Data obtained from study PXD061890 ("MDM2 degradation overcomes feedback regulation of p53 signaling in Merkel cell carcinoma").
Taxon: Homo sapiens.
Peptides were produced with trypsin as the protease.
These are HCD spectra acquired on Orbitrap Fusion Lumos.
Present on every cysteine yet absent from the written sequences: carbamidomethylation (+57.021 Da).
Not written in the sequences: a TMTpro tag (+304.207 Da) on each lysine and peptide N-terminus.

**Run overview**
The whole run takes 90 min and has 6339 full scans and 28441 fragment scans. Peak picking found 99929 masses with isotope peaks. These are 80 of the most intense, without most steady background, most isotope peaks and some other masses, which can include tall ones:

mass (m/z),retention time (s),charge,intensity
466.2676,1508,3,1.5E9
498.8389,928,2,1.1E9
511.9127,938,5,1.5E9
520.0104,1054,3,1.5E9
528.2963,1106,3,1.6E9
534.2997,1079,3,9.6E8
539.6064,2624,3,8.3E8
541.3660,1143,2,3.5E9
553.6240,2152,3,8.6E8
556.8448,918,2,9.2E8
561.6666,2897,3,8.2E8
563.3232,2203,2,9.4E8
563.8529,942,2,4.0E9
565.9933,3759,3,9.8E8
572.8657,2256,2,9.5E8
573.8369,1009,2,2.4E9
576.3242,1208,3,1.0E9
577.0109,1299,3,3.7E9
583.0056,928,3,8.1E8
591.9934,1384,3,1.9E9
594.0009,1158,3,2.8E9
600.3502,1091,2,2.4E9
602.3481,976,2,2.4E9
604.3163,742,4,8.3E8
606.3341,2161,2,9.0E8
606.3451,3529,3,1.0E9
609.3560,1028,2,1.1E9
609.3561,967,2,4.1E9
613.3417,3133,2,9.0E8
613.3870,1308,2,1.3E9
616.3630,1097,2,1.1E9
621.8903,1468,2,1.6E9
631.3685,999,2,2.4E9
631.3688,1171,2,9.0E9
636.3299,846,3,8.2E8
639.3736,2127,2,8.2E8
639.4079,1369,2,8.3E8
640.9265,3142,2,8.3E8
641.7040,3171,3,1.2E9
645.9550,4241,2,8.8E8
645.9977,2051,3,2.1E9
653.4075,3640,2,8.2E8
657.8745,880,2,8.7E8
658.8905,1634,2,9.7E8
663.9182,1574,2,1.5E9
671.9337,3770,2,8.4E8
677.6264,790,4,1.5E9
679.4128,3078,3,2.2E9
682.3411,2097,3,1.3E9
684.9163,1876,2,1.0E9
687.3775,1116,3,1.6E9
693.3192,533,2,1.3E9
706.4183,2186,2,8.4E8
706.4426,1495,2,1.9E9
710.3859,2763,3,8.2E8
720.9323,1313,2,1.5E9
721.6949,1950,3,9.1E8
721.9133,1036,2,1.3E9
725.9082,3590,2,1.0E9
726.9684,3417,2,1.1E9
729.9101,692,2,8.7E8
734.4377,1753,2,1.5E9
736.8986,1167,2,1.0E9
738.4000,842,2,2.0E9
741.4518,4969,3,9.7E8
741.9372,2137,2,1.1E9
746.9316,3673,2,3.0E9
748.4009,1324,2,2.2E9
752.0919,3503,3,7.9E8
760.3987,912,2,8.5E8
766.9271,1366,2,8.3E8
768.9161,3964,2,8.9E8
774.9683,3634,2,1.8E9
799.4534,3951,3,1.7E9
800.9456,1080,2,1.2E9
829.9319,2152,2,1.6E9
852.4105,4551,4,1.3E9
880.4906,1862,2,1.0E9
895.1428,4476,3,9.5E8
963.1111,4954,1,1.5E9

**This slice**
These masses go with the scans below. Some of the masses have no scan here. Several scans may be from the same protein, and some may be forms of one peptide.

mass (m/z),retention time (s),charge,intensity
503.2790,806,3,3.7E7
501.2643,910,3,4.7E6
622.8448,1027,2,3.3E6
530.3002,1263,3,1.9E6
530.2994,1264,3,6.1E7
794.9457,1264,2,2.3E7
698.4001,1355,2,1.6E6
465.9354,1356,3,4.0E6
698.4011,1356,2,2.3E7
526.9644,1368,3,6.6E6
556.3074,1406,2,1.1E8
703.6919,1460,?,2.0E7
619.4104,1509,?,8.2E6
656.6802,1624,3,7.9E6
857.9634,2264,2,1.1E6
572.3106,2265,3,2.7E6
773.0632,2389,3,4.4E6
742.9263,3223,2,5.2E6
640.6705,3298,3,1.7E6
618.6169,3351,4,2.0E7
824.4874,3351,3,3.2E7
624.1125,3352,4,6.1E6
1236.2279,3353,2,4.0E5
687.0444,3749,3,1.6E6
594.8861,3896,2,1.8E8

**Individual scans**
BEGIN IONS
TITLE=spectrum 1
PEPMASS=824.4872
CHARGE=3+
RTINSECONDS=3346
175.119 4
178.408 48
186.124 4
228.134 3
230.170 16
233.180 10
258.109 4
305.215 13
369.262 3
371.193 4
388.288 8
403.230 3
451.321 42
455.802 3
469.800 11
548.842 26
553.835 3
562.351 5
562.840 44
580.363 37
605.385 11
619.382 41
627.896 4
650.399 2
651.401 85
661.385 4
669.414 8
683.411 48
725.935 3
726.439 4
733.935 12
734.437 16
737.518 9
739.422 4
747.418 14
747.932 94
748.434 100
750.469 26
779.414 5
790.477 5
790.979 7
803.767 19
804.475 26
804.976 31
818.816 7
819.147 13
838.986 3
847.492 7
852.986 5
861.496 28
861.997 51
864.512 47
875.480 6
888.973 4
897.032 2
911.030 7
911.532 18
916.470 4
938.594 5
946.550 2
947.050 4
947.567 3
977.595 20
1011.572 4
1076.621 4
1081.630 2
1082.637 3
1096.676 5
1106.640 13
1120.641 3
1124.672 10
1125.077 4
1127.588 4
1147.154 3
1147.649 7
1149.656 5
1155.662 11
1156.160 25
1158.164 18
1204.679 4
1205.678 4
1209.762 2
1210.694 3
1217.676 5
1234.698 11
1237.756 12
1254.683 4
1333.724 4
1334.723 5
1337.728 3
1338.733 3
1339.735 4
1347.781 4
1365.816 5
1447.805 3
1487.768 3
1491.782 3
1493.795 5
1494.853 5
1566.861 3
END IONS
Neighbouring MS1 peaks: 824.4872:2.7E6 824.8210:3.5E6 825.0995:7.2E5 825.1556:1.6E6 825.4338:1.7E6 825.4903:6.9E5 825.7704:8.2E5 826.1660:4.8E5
First choice: KGGSWIQEINVAEK, very high
Protein: DNA-dependent protein kinase catalytic subunit (PRKDC, P78527)
Peak identities:
- 228.134: internal IN
- 258.109: internal QE
- 305.215: intact tag
- 369.262: b1++
- 371.193: internal IQE
- 451.321: y1
- 469.800: b4++
- 553.835: b5-H2O++
- 562.351: y2-H2O
- 562.840: b5++
- 580.363: y2
- 619.382: b6++
- 651.401: y3
- 683.411: b7++
- 737.518: b1
- 739.422: b8-NH3++
- 747.932: b8++
- 748.434: b8++ isotope
- 750.469: y4
- 804.475: b9++
- 804.976: b9++ isotope
- 818.816: parent-NH3+++
- 819.147: parent-NH3+++ isotope
- 847.492: y5-NH3
- 852.986: b10-NH3++
- 861.496: b10++
- 861.997: b10++ isotope
- 864.512: y5
- 911.030: b11++
- 938.594: b4
- 946.550: b12++
- 947.050: b12++ isotope
- 977.595: y6
- 1096.676: a5
- 1106.640: y7
- 1124.672: b5
- 1209.762: a6
- 1217.676: y8-NH3
- 1234.698: y8
- 1237.756: b6
- 1347.781: y9
- 1365.816: b7
- 1494.853: b8

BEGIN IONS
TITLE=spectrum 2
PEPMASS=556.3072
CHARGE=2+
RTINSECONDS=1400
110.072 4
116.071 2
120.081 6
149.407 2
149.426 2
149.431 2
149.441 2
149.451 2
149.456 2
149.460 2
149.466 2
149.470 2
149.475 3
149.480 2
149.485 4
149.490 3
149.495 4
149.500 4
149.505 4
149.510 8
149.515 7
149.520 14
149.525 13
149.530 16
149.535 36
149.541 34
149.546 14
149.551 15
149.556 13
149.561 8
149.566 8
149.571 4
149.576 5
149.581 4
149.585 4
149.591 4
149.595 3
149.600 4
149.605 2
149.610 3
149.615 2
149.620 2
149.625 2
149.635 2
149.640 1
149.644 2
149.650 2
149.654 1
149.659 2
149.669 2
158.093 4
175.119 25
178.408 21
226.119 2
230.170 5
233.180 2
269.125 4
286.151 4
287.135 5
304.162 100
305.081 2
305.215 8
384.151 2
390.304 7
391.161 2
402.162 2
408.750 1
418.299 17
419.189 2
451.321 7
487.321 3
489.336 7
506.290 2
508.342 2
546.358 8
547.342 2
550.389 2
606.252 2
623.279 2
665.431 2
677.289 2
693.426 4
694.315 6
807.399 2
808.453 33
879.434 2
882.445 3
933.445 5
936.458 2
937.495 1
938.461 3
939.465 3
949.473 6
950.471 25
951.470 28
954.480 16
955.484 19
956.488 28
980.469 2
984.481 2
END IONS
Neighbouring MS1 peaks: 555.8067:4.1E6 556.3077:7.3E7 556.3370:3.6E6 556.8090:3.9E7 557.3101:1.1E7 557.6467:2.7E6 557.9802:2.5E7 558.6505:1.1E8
First choice: IAGFDER, very high
Protein: DNA-dependent protein kinase catalytic subunit (PRKDC, P78527)
Peak identities:
- 120.081: immonium F
- 158.093: y1-NH3
- 175.119: y1
- 286.151: y2-H2O
- 287.135: y2-NH3
- 304.162: y2
- 305.215: intact tag
- 390.304: a1
- 391.161: internal AGFD
- 402.162: y3-NH3
- 418.299: b1
- 419.189: y3
- 489.336: b2
- 546.358: b3
- 606.252: y5-NH3
- 623.279: y5
- 665.431: a4
- 677.289: y6-NH3
- 693.426: b4
- 694.315: y6
- 808.453: b5
- 937.495: b6

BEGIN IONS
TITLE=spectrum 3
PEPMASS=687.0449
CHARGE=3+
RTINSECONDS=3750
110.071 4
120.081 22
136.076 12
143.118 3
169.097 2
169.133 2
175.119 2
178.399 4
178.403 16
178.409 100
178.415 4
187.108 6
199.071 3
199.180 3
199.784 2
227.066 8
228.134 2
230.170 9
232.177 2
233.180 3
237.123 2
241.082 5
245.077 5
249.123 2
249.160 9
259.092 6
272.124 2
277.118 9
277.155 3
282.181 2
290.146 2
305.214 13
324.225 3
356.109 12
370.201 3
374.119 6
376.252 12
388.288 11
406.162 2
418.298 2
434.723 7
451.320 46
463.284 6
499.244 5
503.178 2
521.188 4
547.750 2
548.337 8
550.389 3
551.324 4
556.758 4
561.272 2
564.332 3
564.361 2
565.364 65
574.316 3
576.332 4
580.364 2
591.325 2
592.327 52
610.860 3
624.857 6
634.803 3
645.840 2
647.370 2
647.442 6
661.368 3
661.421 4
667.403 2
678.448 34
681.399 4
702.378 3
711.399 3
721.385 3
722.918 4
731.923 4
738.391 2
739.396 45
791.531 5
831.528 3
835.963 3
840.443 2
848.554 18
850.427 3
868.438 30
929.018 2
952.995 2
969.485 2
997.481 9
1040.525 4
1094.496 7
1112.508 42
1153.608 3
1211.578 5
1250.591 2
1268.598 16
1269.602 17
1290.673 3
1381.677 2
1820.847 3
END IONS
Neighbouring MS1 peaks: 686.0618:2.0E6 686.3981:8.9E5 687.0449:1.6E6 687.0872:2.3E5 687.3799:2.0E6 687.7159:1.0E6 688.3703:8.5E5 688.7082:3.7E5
First choice: ASEFEEDVGLLNK, very high
Protein: Protein LTV1 homolog (LTV1, Q96GA3)
Peak identities:
- 120.081: immonium F
- 227.066: internal ED-H2O
- 228.134: internal LN
- 241.082: internal EE-H2O
- 245.077: internal ED
- 249.123: internal EF-CO
- 259.092: internal EE
- 272.124: internal DVG
- 277.118: internal EF
- 305.214: intact tag
- 356.109: internal EED-H2O
- 374.119: internal EED
- 376.252: b1
- 406.162: internal EFE
- 451.320: y1
- 463.284: b2
- 521.188: internal FEED
- 548.337: y2-NH3
- 564.332: a3
- 565.364: y2
- 574.316: b3-H2O
- 592.327: b3
- 661.421: y3-NH3
- 678.448: y3
- 711.399: a4
- 721.385: b4-H2O
- 739.396: b4
- 791.531: y4
- 831.528: y5-NH3
- 840.443: a5
- 848.554: y5
- 850.427: b5-H2O
- 868.438: b5
- 969.485: a6
- 997.481: b6
- 1094.496: b7-H2O
- 1112.508: b7
- 1211.578: b8
- 1250.591: b9-H2O
- 1268.598: b9
- 1269.602: b9 isotope
- 1381.677: b10

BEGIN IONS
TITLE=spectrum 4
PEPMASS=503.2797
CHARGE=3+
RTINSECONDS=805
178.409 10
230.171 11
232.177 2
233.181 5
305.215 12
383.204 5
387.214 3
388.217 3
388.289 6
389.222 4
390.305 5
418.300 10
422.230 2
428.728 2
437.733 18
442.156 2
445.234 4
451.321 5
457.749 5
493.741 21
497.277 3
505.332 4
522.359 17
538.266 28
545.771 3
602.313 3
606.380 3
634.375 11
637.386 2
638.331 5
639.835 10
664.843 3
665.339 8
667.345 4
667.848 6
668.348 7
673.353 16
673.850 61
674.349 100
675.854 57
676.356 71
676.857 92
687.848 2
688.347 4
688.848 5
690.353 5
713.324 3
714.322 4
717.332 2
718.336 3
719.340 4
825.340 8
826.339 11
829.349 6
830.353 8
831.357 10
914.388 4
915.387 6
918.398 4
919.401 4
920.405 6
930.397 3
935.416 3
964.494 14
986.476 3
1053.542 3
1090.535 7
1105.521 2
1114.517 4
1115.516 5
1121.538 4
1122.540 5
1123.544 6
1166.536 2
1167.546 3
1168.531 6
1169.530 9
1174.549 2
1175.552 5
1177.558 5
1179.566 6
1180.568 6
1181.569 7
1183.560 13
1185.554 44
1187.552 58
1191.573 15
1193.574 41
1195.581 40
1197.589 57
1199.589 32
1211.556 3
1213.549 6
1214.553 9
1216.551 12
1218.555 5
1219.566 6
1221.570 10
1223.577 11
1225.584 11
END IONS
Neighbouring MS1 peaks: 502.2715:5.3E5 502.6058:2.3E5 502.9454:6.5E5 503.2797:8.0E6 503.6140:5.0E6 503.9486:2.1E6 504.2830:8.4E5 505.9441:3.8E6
First choice: ISEQSDAK with a sodium ion in place of a proton (+21.982 Da); the site is not settled, very low
Protein: ATP synthase F(1) complex subunit alpha, mitochondrial (ATP5F1A, P25705), if the peptide is right
Peak identities:
- 305.215: intact tag
- 390.305: a1
- 418.300: b1
- 428.728: y5-H2O++
- 437.733: y5++
- 451.321: y1
- 493.741: y6-NH3++
- 497.277: parent-H2O+++
- 505.332: b2
- 522.359: y2
- 545.771: y7++
- 606.380: a3
- 634.375: b3
- 986.476: b6
- 1090.535: y7

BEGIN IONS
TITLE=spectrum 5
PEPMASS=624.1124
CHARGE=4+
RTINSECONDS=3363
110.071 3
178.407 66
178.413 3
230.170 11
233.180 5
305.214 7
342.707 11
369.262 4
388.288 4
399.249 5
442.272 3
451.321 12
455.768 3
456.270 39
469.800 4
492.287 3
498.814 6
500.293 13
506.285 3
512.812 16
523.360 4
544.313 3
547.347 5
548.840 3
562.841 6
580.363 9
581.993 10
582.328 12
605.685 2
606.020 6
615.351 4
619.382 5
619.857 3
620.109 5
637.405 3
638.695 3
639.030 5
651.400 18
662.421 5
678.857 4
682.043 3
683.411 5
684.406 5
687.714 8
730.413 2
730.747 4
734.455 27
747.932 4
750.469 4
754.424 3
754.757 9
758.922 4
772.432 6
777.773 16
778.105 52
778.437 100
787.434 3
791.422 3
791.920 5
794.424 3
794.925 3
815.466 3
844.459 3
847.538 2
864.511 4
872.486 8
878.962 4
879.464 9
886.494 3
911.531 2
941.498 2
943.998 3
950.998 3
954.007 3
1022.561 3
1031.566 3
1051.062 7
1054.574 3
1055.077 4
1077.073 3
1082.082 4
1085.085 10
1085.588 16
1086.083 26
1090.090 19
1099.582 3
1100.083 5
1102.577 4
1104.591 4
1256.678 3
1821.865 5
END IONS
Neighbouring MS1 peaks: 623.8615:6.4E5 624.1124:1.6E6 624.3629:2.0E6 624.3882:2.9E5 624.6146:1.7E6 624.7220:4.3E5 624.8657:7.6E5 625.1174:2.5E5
Against scan 1, the neutral mass is about 21.98 Da heavier. Recurring here: that scan's b5++, b6++, b7++, y1, y2, y3, y4 and y5. Moved by the same mass, divided by the ion's charge: scan 1's b8++ to 758.922, b9++ to 815.466, b10++ to 872.486, y8 to 1256.678.
First choice: KGGSWIQEINVAEK + a sodium ion in place of a proton (+21.982 Da) (site open), moderate
Protein: DNA-dependent protein kinase catalytic subunit (PRKDC, P78527), if the peptide is right
Peak identities:
- 305.214: intact tag
- 369.262: b1++
- 451.321: y1
- 469.800: b4++
- 562.841: b5++
- 580.363: y2
- 619.382: b6++
- 619.857: parent-NH3++++
- 620.109: parent-NH3++++ isotope
- 651.400: y3
- 683.411: b7++
- 750.469: y4
- 758.922: b8++
- 815.466: b9++
- 864.511: y5
- 872.486: b10++
- 878.962: y13++
- 879.464: y13++ isotope
- 1256.678: y8

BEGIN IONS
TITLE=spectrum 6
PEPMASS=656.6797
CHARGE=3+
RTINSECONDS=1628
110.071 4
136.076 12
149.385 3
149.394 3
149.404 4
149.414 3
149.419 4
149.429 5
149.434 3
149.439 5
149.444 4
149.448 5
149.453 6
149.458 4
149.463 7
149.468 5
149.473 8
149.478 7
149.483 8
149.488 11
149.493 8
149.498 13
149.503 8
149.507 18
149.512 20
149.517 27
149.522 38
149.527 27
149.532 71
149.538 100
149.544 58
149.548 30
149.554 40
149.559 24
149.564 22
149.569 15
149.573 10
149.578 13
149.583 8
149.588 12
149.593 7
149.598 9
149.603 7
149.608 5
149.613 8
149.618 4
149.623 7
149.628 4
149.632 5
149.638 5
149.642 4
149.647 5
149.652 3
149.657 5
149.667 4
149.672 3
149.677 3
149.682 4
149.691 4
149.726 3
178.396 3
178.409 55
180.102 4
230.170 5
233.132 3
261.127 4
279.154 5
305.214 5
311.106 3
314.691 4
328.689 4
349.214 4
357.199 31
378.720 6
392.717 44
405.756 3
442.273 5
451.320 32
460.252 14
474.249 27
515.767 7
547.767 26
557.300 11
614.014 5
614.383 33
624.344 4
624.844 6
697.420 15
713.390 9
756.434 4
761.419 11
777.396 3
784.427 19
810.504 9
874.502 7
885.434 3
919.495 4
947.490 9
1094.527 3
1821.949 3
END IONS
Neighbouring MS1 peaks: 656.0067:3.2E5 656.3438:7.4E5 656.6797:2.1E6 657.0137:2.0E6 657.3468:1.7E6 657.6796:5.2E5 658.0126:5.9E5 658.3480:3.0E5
First choice: HDVGAYM[Oxidation]LM[Oxidation]YK, very high
Protein: DNA-dependent protein kinase catalytic subunit (PRKDC, P78527)
Peak identities:
- 110.071: immonium H
- 136.076: immonium Y
- 279.154: b2++
- 305.214: intact tag
- 328.689: b3++
- 357.199: b4++
- 392.717: b5++
- 442.273: b1
- 451.320: y1
- 474.249: b6++
- 547.767: b7++
- 557.300: b2
- 614.383: y2
- 697.420: y3-CH4SO
- 713.390: b4
- 756.434: a5
- 761.419: y3
- 784.427: b5
- 810.504: y4-CH4SO
- 874.502: y4
- 919.495: a6
- 947.490: b6
- 1094.527: b7

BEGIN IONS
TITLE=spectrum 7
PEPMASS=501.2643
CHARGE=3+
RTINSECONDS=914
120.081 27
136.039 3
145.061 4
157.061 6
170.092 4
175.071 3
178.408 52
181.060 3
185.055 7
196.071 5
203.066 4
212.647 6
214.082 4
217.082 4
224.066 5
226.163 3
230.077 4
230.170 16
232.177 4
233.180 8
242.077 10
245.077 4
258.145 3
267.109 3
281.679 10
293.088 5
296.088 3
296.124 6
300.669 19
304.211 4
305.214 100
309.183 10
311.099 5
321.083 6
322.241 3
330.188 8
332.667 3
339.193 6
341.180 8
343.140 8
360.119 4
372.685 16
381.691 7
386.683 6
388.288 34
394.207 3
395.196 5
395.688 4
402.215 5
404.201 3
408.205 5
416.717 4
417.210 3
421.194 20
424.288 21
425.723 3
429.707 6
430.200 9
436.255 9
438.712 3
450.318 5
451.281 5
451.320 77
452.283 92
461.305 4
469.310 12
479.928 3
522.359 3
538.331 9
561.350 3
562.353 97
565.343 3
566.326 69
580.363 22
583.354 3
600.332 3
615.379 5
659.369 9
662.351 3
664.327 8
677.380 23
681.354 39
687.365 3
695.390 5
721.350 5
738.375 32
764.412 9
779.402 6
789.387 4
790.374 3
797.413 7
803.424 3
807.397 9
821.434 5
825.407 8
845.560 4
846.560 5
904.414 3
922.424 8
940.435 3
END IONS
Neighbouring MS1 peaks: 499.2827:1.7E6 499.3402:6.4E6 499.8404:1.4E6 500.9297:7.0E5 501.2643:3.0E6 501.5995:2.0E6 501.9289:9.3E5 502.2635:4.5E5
First choice: FNDGSD[Dehydrated]EK, low / FNDGS[Dehydrated]DEK, very low / FNDGSDE[Dehydrated]K, very low
The doubt is over which residue is modified.
Protein: ATP synthase F(1) complex subunit alpha, mitochondrial (ATP5F1A, P25705)
Peak identities for the leading candidate:
- 120.081: immonium F
- 145.061: internal GS
- 157.061: internal SD[Dehydrated]-CO
- 185.055: internal SD[Dehydrated]
- 224.066: internal GSD[Dehydrated]-H2O
- 226.163: y1++
- 230.077: internal ND
- 242.077: internal GSD[Dehydrated]
- 281.679: y2-H2O++
- 305.214: intact tag
- 330.188: y3-H2O++
- 339.193: y3++
- 402.215: y5-H2O++
- 424.288: a1
- 451.320: y1
- 452.283: b1
- 538.331: a2
- 562.353: y2-H2O
- 566.326: b2
- 580.363: y2
- 659.369: y3-H2O
- 664.327: b3-NH3
- 677.380: y3
- 681.354: b3
- 721.350: b4-NH3
- 738.375: b4
- 764.412: y4
- 797.413: a5
- 803.424: y5-H2O
- 807.397: b5-H2O
- 821.434: y5
- 825.407: b5
- 904.414: b6-H2O
- 922.424: b6

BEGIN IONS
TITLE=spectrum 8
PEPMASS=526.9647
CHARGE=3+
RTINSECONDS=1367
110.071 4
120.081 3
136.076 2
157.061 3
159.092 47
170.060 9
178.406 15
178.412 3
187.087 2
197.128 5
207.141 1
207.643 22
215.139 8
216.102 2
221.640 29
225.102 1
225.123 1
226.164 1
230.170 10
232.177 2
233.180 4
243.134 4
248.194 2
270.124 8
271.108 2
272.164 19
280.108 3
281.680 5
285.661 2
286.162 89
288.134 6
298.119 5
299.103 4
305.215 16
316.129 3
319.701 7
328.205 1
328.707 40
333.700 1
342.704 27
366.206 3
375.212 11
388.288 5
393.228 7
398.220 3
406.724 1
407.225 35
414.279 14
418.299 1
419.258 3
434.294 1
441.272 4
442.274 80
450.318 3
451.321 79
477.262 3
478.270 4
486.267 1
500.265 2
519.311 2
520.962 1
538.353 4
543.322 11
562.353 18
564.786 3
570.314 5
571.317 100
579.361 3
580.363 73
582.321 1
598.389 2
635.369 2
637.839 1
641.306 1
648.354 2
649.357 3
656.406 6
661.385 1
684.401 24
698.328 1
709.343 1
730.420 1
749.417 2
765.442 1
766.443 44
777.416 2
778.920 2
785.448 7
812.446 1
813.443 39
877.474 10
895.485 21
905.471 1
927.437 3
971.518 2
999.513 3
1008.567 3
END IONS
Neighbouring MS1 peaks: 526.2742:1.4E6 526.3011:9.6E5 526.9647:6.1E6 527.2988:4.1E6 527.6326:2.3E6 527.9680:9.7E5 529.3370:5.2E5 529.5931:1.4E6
First choice: HEIEWEK, very high
Protein: Zinc finger BED domain-containing protein 5 (ZBED5, Q49AG3)
Peak identities:
- 110.071: immonium H
- 159.092: immonium W
- 215.139: internal EI-CO
- 221.640: b1++
- 225.123: internal EI-H2O
- 226.164: y1++
- 243.134: internal EI
- 281.680: y2-H2O++
- 286.162: b2++
- 288.134: internal EW-CO
- 298.119: internal EW-H2O
- 305.215: intact tag
- 316.129: internal EW
- 333.700: b3-H2O++
- 342.704: b3++
- 375.212: y3-NH3++
- 398.220: b4-H2O++
- 407.225: b4++
- 414.279: a1
- 434.294: y1-NH3
- 442.274: b1
- 451.321: y1
- 500.265: b5++
- 520.962: parent-H2O+++
- 543.322: a2
- 562.353: y2-H2O
- 564.786: b6++
- 571.317: b2
- 580.363: y2
- 656.406: a3
- 684.401: b3
- 749.417: y3-NH3
- 766.443: y3
- 785.448: a4
- 813.443: b4
- 877.474: y4-H2O
- 895.485: y4
- 1008.567: y5

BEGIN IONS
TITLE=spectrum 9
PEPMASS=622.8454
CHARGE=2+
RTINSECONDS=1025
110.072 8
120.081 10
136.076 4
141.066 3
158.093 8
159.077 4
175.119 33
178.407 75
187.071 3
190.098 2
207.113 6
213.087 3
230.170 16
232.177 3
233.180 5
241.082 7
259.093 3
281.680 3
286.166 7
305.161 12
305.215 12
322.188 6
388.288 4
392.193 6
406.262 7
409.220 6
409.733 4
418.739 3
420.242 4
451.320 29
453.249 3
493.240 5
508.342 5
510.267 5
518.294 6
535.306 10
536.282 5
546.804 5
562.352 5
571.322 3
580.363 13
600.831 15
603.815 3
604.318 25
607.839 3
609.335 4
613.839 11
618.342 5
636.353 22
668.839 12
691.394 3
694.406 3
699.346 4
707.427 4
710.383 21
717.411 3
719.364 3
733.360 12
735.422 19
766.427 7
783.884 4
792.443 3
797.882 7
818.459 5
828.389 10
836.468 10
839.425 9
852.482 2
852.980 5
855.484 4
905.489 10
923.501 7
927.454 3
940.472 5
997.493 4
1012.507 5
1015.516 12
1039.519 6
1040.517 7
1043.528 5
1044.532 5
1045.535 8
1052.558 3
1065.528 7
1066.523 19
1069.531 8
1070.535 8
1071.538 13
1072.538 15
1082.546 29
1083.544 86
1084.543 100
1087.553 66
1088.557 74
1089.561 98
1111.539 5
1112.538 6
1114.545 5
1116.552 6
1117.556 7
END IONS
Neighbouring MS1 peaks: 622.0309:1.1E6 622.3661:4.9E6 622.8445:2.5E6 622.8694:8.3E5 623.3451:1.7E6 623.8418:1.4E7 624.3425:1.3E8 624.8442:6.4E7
First choice: TETVTSFR, very high
Protein: DNA-dependent protein kinase catalytic subunit (PRKDC, P78527)
Peak identities:
- 120.081: immonium F
- 158.093: y1-NH3
- 175.119: y1
- 305.161: y2-NH3
- 305.215: intact tag
- 322.188: y2
- 392.193: y3-NH3
- 406.262: b1
- 409.220: y3
- 493.240: y4-NH3
- 510.267: y4
- 535.306: b2
- 609.335: y5
- 613.839: parent-H2O++
- 618.342: b3-H2O
- 636.353: b3
- 707.427: a4
- 710.383: y6
- 717.411: b4-H2O
- 735.422: b4
- 818.459: b5-H2O
- 836.468: b5
- 839.425: y7
- 905.489: b6-H2O
- 923.501: b6
- 1052.558: b7-H2O

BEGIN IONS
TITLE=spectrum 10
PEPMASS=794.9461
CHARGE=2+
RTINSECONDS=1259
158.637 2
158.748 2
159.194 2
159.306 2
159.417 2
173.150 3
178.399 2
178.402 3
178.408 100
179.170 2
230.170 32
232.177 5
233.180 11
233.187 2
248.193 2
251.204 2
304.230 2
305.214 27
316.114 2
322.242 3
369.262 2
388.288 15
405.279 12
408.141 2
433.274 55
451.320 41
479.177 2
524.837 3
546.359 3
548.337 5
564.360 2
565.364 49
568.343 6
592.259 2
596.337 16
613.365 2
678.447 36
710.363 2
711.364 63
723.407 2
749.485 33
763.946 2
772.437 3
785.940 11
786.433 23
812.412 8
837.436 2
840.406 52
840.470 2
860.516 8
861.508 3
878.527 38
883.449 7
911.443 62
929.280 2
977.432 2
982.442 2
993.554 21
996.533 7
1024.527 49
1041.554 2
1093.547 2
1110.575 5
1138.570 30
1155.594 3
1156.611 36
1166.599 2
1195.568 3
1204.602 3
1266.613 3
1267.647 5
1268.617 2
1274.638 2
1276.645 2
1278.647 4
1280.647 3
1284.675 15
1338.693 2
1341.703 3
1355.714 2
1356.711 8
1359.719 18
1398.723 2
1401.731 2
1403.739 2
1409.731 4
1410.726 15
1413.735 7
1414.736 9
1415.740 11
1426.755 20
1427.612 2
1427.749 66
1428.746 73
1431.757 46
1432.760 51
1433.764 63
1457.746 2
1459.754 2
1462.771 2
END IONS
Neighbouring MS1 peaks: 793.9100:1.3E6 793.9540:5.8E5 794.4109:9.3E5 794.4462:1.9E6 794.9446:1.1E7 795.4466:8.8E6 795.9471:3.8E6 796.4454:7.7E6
First choice: QYDEALNK, very high
Protein: DNA-dependent protein kinase catalytic subunit (PRKDC, P78527)
Peak identities:
- 305.214: intact tag
- 316.114: internal DEA
- 405.279: a1
- 408.141: internal YDE
- 433.274: b1
- 451.320: y1
- 479.177: internal YDEA
- 548.337: y2-NH3
- 565.364: y2
- 568.343: a2
- 596.337: b2
- 678.447: y3
- 711.364: b3
- 749.485: y4
- 785.940: parent-H2O++
- 786.433: parent-NH3++
- 812.412: a4
- 840.406: b4
- 860.516: y5-H2O
- 861.508: y5-NH3
- 878.527: y5
- 883.449: a5
- 911.443: b5
- 993.554: y6
- 996.533: a6
- 1024.527: b6
- 1110.575: a7
- 1138.570: b7
- 1156.611: y7

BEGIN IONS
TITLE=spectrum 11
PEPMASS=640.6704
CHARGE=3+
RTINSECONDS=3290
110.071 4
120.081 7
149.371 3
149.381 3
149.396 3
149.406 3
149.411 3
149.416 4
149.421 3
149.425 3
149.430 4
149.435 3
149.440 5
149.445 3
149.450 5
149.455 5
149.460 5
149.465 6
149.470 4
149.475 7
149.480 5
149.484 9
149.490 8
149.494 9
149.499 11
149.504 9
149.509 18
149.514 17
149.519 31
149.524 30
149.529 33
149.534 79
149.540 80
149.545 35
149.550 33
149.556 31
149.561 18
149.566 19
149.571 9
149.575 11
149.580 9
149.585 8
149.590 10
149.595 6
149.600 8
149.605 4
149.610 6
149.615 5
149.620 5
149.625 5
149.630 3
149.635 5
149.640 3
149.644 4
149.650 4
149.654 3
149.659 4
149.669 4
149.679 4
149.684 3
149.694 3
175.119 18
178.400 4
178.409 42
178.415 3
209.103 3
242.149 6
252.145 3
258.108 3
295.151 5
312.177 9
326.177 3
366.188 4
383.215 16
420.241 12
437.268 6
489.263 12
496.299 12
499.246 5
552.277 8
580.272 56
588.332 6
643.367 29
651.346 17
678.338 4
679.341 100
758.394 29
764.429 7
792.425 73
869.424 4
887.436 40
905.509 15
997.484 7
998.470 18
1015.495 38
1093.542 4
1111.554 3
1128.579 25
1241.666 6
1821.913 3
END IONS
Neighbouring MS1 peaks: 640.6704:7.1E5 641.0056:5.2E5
First choice: DCVLLQEDFLAHR, very high
Protein: Uncharacterized protein KIAA2013 (KIAA2013, Q8IYS2)
Peak identities:
- 110.071: immonium H
- 120.081: immonium F
- 175.119: y1
- 209.103: internal AH
- 242.149: internal LQ
- 258.108: internal QE
- 295.151: y2-NH3
- 312.177: y2
- 366.188: y3-NH3
- 383.215: y3
- 420.241: b1
- 496.299: y4
- 499.246: y8-H2O++
- 552.277: a2
- 580.272: b2
- 643.367: y5
- 651.346: a3
- 679.341: b3
- 758.394: y6
- 764.429: a4
- 792.425: b4
- 869.424: y7-H2O
- 887.436: y7
- 905.509: b5
- 997.484: y8-H2O
- 998.470: y8-NH3
- 1015.495: y8
- 1111.554: y9-NH3
- 1128.579: y9
- 1241.666: y10

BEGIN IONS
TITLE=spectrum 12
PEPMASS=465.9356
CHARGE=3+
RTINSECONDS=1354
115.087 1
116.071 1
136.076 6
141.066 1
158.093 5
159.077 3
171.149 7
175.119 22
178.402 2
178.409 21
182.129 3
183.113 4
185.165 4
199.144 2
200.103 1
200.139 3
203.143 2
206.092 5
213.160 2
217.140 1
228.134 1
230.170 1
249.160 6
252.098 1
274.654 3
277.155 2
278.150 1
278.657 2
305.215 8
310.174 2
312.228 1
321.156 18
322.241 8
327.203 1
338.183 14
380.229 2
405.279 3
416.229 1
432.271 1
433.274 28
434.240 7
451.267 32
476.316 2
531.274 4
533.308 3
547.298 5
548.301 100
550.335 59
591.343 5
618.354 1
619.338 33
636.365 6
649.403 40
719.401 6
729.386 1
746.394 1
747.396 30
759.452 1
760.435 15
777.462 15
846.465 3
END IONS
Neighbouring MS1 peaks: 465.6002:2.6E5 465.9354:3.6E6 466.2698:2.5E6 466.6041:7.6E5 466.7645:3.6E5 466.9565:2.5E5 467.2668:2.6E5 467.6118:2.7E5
First choice: QDAQVVLYR, very high
Protein: DNA-dependent protein kinase catalytic subunit (PRKDC, P78527)
Peak identities:
- 136.076: immonium Y
- 158.093: y1-NH3
- 171.149: internal VV-CO
- 175.119: y1
- 185.165: internal VL-CO
- 199.144: internal VV
- 200.103: internal AQ
- 200.139: internal QV-CO
- 213.160: internal VL
- 228.134: internal QV
- 249.160: internal LY-CO
- 277.155: internal LY
- 305.215: intact tag
- 312.228: internal VVL
- 321.156: y2-NH3
- 327.203: internal QVV
- 338.183: y2
- 405.279: a1
- 433.274: b1
- 434.240: y3-NH3
- 451.267: y3
- 531.274: b2-NH3
- 533.308: y4-NH3
- 548.301: b2
- 550.335: y4
- 591.343: a3
- 619.338: b3
- 649.403: y5
- 719.401: a4
- 729.386: b4-H2O
- 747.396: b4
- 760.435: y6-NH3
- 777.462: y6
- 846.465: b5

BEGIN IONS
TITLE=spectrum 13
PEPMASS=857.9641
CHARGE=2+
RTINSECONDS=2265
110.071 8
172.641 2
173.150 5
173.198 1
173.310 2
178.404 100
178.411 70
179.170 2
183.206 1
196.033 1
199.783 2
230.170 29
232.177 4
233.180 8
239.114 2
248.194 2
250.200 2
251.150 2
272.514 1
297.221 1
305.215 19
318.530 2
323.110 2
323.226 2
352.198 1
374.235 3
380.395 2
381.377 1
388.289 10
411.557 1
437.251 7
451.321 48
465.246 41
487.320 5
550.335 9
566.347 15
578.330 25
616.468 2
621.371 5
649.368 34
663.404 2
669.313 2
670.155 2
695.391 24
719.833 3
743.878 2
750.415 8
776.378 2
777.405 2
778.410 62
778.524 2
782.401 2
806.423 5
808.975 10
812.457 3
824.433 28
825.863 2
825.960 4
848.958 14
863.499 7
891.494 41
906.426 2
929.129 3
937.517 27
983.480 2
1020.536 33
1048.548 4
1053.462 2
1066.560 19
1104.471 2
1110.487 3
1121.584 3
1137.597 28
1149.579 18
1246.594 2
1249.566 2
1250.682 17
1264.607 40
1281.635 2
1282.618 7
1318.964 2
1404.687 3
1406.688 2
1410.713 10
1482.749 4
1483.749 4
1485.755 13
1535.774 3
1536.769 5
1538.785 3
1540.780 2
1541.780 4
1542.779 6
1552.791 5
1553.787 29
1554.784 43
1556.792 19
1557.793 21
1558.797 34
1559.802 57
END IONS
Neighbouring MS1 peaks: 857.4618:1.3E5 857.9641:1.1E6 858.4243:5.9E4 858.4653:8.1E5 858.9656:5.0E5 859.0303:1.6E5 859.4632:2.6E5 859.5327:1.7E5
First choice: CLAEIEEDK, very high
Protein: DNA-dependent protein kinase catalytic subunit (PRKDC, P78527)
Peak identities:
- 305.215: intact tag
- 437.251: a1
- 451.321: y1
- 465.246: b1
- 550.335: a2
- 566.347: y2
- 578.330: b2
- 621.371: a3
- 649.368: b3
- 695.391: y3
- 750.415: a4
- 778.410: b4
- 806.423: y4-H2O
- 824.433: y4
- 848.958: parent-H2O++
- 863.499: a5
- 891.494: b5
- 937.517: y5
- 1020.536: b6
- 1048.548: y6-H2O
- 1066.560: y6
- 1121.584: a7
- 1137.597: y7
- 1149.579: b7
- 1246.594: b8-H2O
- 1250.682: y8
- 1264.607: b8

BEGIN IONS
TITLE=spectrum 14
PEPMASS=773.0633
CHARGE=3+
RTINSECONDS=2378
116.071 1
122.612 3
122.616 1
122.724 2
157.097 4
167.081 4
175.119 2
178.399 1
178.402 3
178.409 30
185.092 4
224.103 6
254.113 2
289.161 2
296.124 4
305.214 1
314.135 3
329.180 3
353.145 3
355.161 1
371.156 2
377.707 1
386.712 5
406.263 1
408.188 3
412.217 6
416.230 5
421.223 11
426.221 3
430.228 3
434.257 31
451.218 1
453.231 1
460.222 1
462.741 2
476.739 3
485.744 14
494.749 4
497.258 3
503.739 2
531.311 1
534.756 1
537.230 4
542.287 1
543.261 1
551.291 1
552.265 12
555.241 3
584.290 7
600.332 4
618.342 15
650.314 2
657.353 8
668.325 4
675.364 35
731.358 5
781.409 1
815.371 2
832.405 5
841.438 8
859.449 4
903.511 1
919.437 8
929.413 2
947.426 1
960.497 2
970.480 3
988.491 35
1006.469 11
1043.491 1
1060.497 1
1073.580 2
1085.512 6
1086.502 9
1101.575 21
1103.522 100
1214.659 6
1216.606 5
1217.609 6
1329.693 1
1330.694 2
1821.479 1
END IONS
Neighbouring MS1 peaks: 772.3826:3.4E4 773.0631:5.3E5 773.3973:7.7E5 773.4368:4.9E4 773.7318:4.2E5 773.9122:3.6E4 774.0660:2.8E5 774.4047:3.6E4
First choice: EPSGPSELIPSSTFSAHNR, very high
Protein: Protein LTV1 homolog (LTV1, Q96GA3)
Peak identities:
- 157.097: internal PS-CO
- 167.081: internal PS-H2O
- 175.119: y1
- 185.092: internal PS
- 289.161: y2
- 296.124: internal PSE-H2O
- 305.214: intact tag
- 314.135: internal PSE
- 371.156: internal GPSE
- 406.263: a1
- 426.221: y3
- 434.257: b1
- 451.218: y8-H2O++
- 460.222: y8++
- 497.258: y4
- 503.739: y9++
- 531.311: b2
- 543.261: y10-H2O++
- 552.265: y10++
- 555.241: internal PSGPSE
- 584.290: y5
- 600.332: b3-H2O
- 618.342: b3
- 657.353: b4-H2O
- 675.364: b4
- 731.358: y6
- 832.405: y7
- 841.438: b6-H2O
- 859.449: b6
- 919.437: y8
- 960.497: a7
- 970.480: b7-H2O
- 988.491: b7
- 1006.469: y9
- 1073.580: a8
- 1085.512: y10-H2O
- 1086.502: y10-NH3
- 1101.575: b8
- 1103.522: y10
- 1214.659: b9
- 1216.606: y11
- 1217.609: y11 isotope
- 1329.693: y12
- 1330.694: y12 isotope

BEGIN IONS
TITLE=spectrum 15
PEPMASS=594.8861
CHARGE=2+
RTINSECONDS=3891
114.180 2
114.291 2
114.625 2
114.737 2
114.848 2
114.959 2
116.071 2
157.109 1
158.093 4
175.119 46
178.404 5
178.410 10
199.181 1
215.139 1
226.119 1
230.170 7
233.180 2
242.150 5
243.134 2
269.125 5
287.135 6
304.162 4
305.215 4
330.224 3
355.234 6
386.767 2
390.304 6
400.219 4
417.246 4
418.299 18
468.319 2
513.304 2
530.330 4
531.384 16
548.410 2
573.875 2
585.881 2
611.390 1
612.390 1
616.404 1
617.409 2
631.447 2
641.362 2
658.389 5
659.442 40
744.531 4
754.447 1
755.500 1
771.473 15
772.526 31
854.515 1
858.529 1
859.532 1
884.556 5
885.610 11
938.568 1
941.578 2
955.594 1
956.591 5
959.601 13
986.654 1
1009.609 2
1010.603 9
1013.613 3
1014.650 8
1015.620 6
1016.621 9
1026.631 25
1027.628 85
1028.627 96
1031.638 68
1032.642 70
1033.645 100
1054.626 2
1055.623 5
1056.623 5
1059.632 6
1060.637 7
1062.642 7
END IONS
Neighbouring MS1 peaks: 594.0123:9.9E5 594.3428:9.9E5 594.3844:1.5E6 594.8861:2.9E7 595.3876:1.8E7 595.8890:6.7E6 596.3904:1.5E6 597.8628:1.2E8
First choice: LLQIIER, very high
Protein: DNA-dependent protein kinase catalytic subunit (PRKDC, P78527)
Peak identities:
- 157.109: y1-H2O
- 158.093: y1-NH3
- 175.119: y1
- 287.135: y2-NH3
- 304.162: y2
- 305.215: intact tag
- 355.234: internal LQI
- 390.304: a1
- 400.219: y3-NH3
- 417.246: y3
- 418.299: b1
- 468.319: internal LQII
- 513.304: y4-NH3
- 530.330: y4
- 531.384: b2
- 585.881: parent-H2O++
- 631.447: a3
- 641.362: y5-NH3
- 658.389: y5
- 659.442: b3
- 744.531: a4
- 754.447: y6-NH3
- 755.500: b4-NH3
- 771.473: y6
- 772.526: b4
- 885.610: b5
- 986.654: a6
- 1014.650: b6

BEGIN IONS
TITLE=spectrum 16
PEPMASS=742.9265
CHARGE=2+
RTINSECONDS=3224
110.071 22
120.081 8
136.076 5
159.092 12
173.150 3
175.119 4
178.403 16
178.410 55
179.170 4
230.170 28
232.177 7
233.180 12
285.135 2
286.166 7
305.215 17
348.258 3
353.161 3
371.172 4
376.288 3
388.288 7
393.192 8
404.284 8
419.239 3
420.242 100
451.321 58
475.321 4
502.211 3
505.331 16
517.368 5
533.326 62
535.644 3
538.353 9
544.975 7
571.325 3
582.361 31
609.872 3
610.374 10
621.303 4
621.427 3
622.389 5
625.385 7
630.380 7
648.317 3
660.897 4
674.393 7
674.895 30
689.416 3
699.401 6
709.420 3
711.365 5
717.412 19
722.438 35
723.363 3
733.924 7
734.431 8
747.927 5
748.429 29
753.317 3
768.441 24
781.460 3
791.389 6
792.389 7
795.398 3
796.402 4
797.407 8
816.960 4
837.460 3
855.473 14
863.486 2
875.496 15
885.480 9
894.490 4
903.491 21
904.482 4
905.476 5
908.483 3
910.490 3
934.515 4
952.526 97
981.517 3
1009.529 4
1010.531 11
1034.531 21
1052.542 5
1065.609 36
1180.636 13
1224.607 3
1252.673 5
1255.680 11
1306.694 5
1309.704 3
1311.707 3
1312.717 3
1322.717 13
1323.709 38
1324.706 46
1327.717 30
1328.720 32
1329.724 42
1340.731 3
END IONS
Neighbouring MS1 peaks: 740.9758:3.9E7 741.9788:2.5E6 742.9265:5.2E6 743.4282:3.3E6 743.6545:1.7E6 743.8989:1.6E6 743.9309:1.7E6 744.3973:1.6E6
First choice: DLPSWMK, very high
Protein: DNA-dependent protein kinase catalytic subunit (PRKDC, P78527)
Peak identities:
- 159.092: immonium W
- 305.215: intact tag
- 353.161: internal PSW-H2O
- 371.172: internal PSW
- 419.239: y4-H2O++
- 420.242: b1
- 451.321: y1
- 502.211: internal PSWM
- 505.331: a2
- 533.326: b2
- 582.361: y2
- 630.380: b3
- 689.416: a4
- 699.401: b4-H2O
- 717.412: b4
- 733.924: parent-H2O++
- 734.431: parent-H2O++ isotope
- 768.441: y3
- 837.460: y4-H2O
- 855.473: y4
- 875.496: a5
- 885.480: b5-H2O
- 903.491: b5
- 934.515: y5-H2O
- 952.526: y5
- 1034.531: b6
- 1065.609: y6

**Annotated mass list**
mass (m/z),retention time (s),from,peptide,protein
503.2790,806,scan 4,"ISEQSDAK, carrying a sodium ion in place of a proton (+21.982 Da) at an undetermined site (only a guess)","ATP5F1A, if the peptide is right"
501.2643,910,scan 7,FNDGSD[Dehydrated]EK (site uncertain),ATP5F1A
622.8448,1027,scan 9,TETVTSFR,PRKDC
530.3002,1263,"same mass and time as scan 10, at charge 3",QYDEALNK,PRKDC
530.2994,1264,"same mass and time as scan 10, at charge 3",QYDEALNK,PRKDC
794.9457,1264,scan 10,QYDEALNK,PRKDC
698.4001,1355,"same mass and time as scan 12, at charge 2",QDAQVVLYR,PRKDC
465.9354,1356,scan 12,QDAQVVLYR,PRKDC
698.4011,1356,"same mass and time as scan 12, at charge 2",QDAQVVLYR,PRKDC
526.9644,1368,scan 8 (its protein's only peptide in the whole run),HEIEWEK,ZBED5 (rests on one peptide)
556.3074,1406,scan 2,IAGFDER,PRKDC
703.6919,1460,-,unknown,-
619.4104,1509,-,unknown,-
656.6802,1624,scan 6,HDVGAYM[Oxidation]LM[Oxidation]YK,PRKDC
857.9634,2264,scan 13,CLAEIEEDK,PRKDC
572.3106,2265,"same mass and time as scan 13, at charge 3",CLAEIEEDK,PRKDC
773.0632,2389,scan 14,EPSGPSELIPSSTFSAHNR,LTV1
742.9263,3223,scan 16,DLPSWMK,PRKDC
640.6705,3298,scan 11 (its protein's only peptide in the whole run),DCVLLQEDFLAHR,KIAA2013 (rests on one peptide)
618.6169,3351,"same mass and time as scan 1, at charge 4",KGGSWIQEINVAEK,PRKDC
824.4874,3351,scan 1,KGGSWIQEINVAEK,PRKDC
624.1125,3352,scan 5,KGGSWIQEINVAEK with a sodium ion in place of a proton (+21.982 Da) (unlocalised) (uncertain),"PRKDC, if the peptide is right"
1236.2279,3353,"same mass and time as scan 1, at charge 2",KGGSWIQEINVAEK,PRKDC
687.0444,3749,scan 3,ASEFEEDVGLLNK,LTV1
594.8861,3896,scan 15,LLQIIER,PRKDC

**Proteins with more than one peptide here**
- Scans 1, 2, 6, 9, 10, 12, 13, 15 and 16: 9 peptides of DNA-dependent protein kinase catalytic subunit (PRKDC, P78527). These scans cover residues 2121-2127, 2765-2773, 2971-2978, 3347-3355, 3468-3474, 3719-3725, 3850-3860, 3865-3872 and 4023-4036 of its 4128 residues. Scan 5 may belong here too.
- Scans 3 and 14: 2 peptides of Protein LTV1 homolog (LTV1, Q96GA3). These scans cover residues 74-92 and 115-127 of its 475 residues.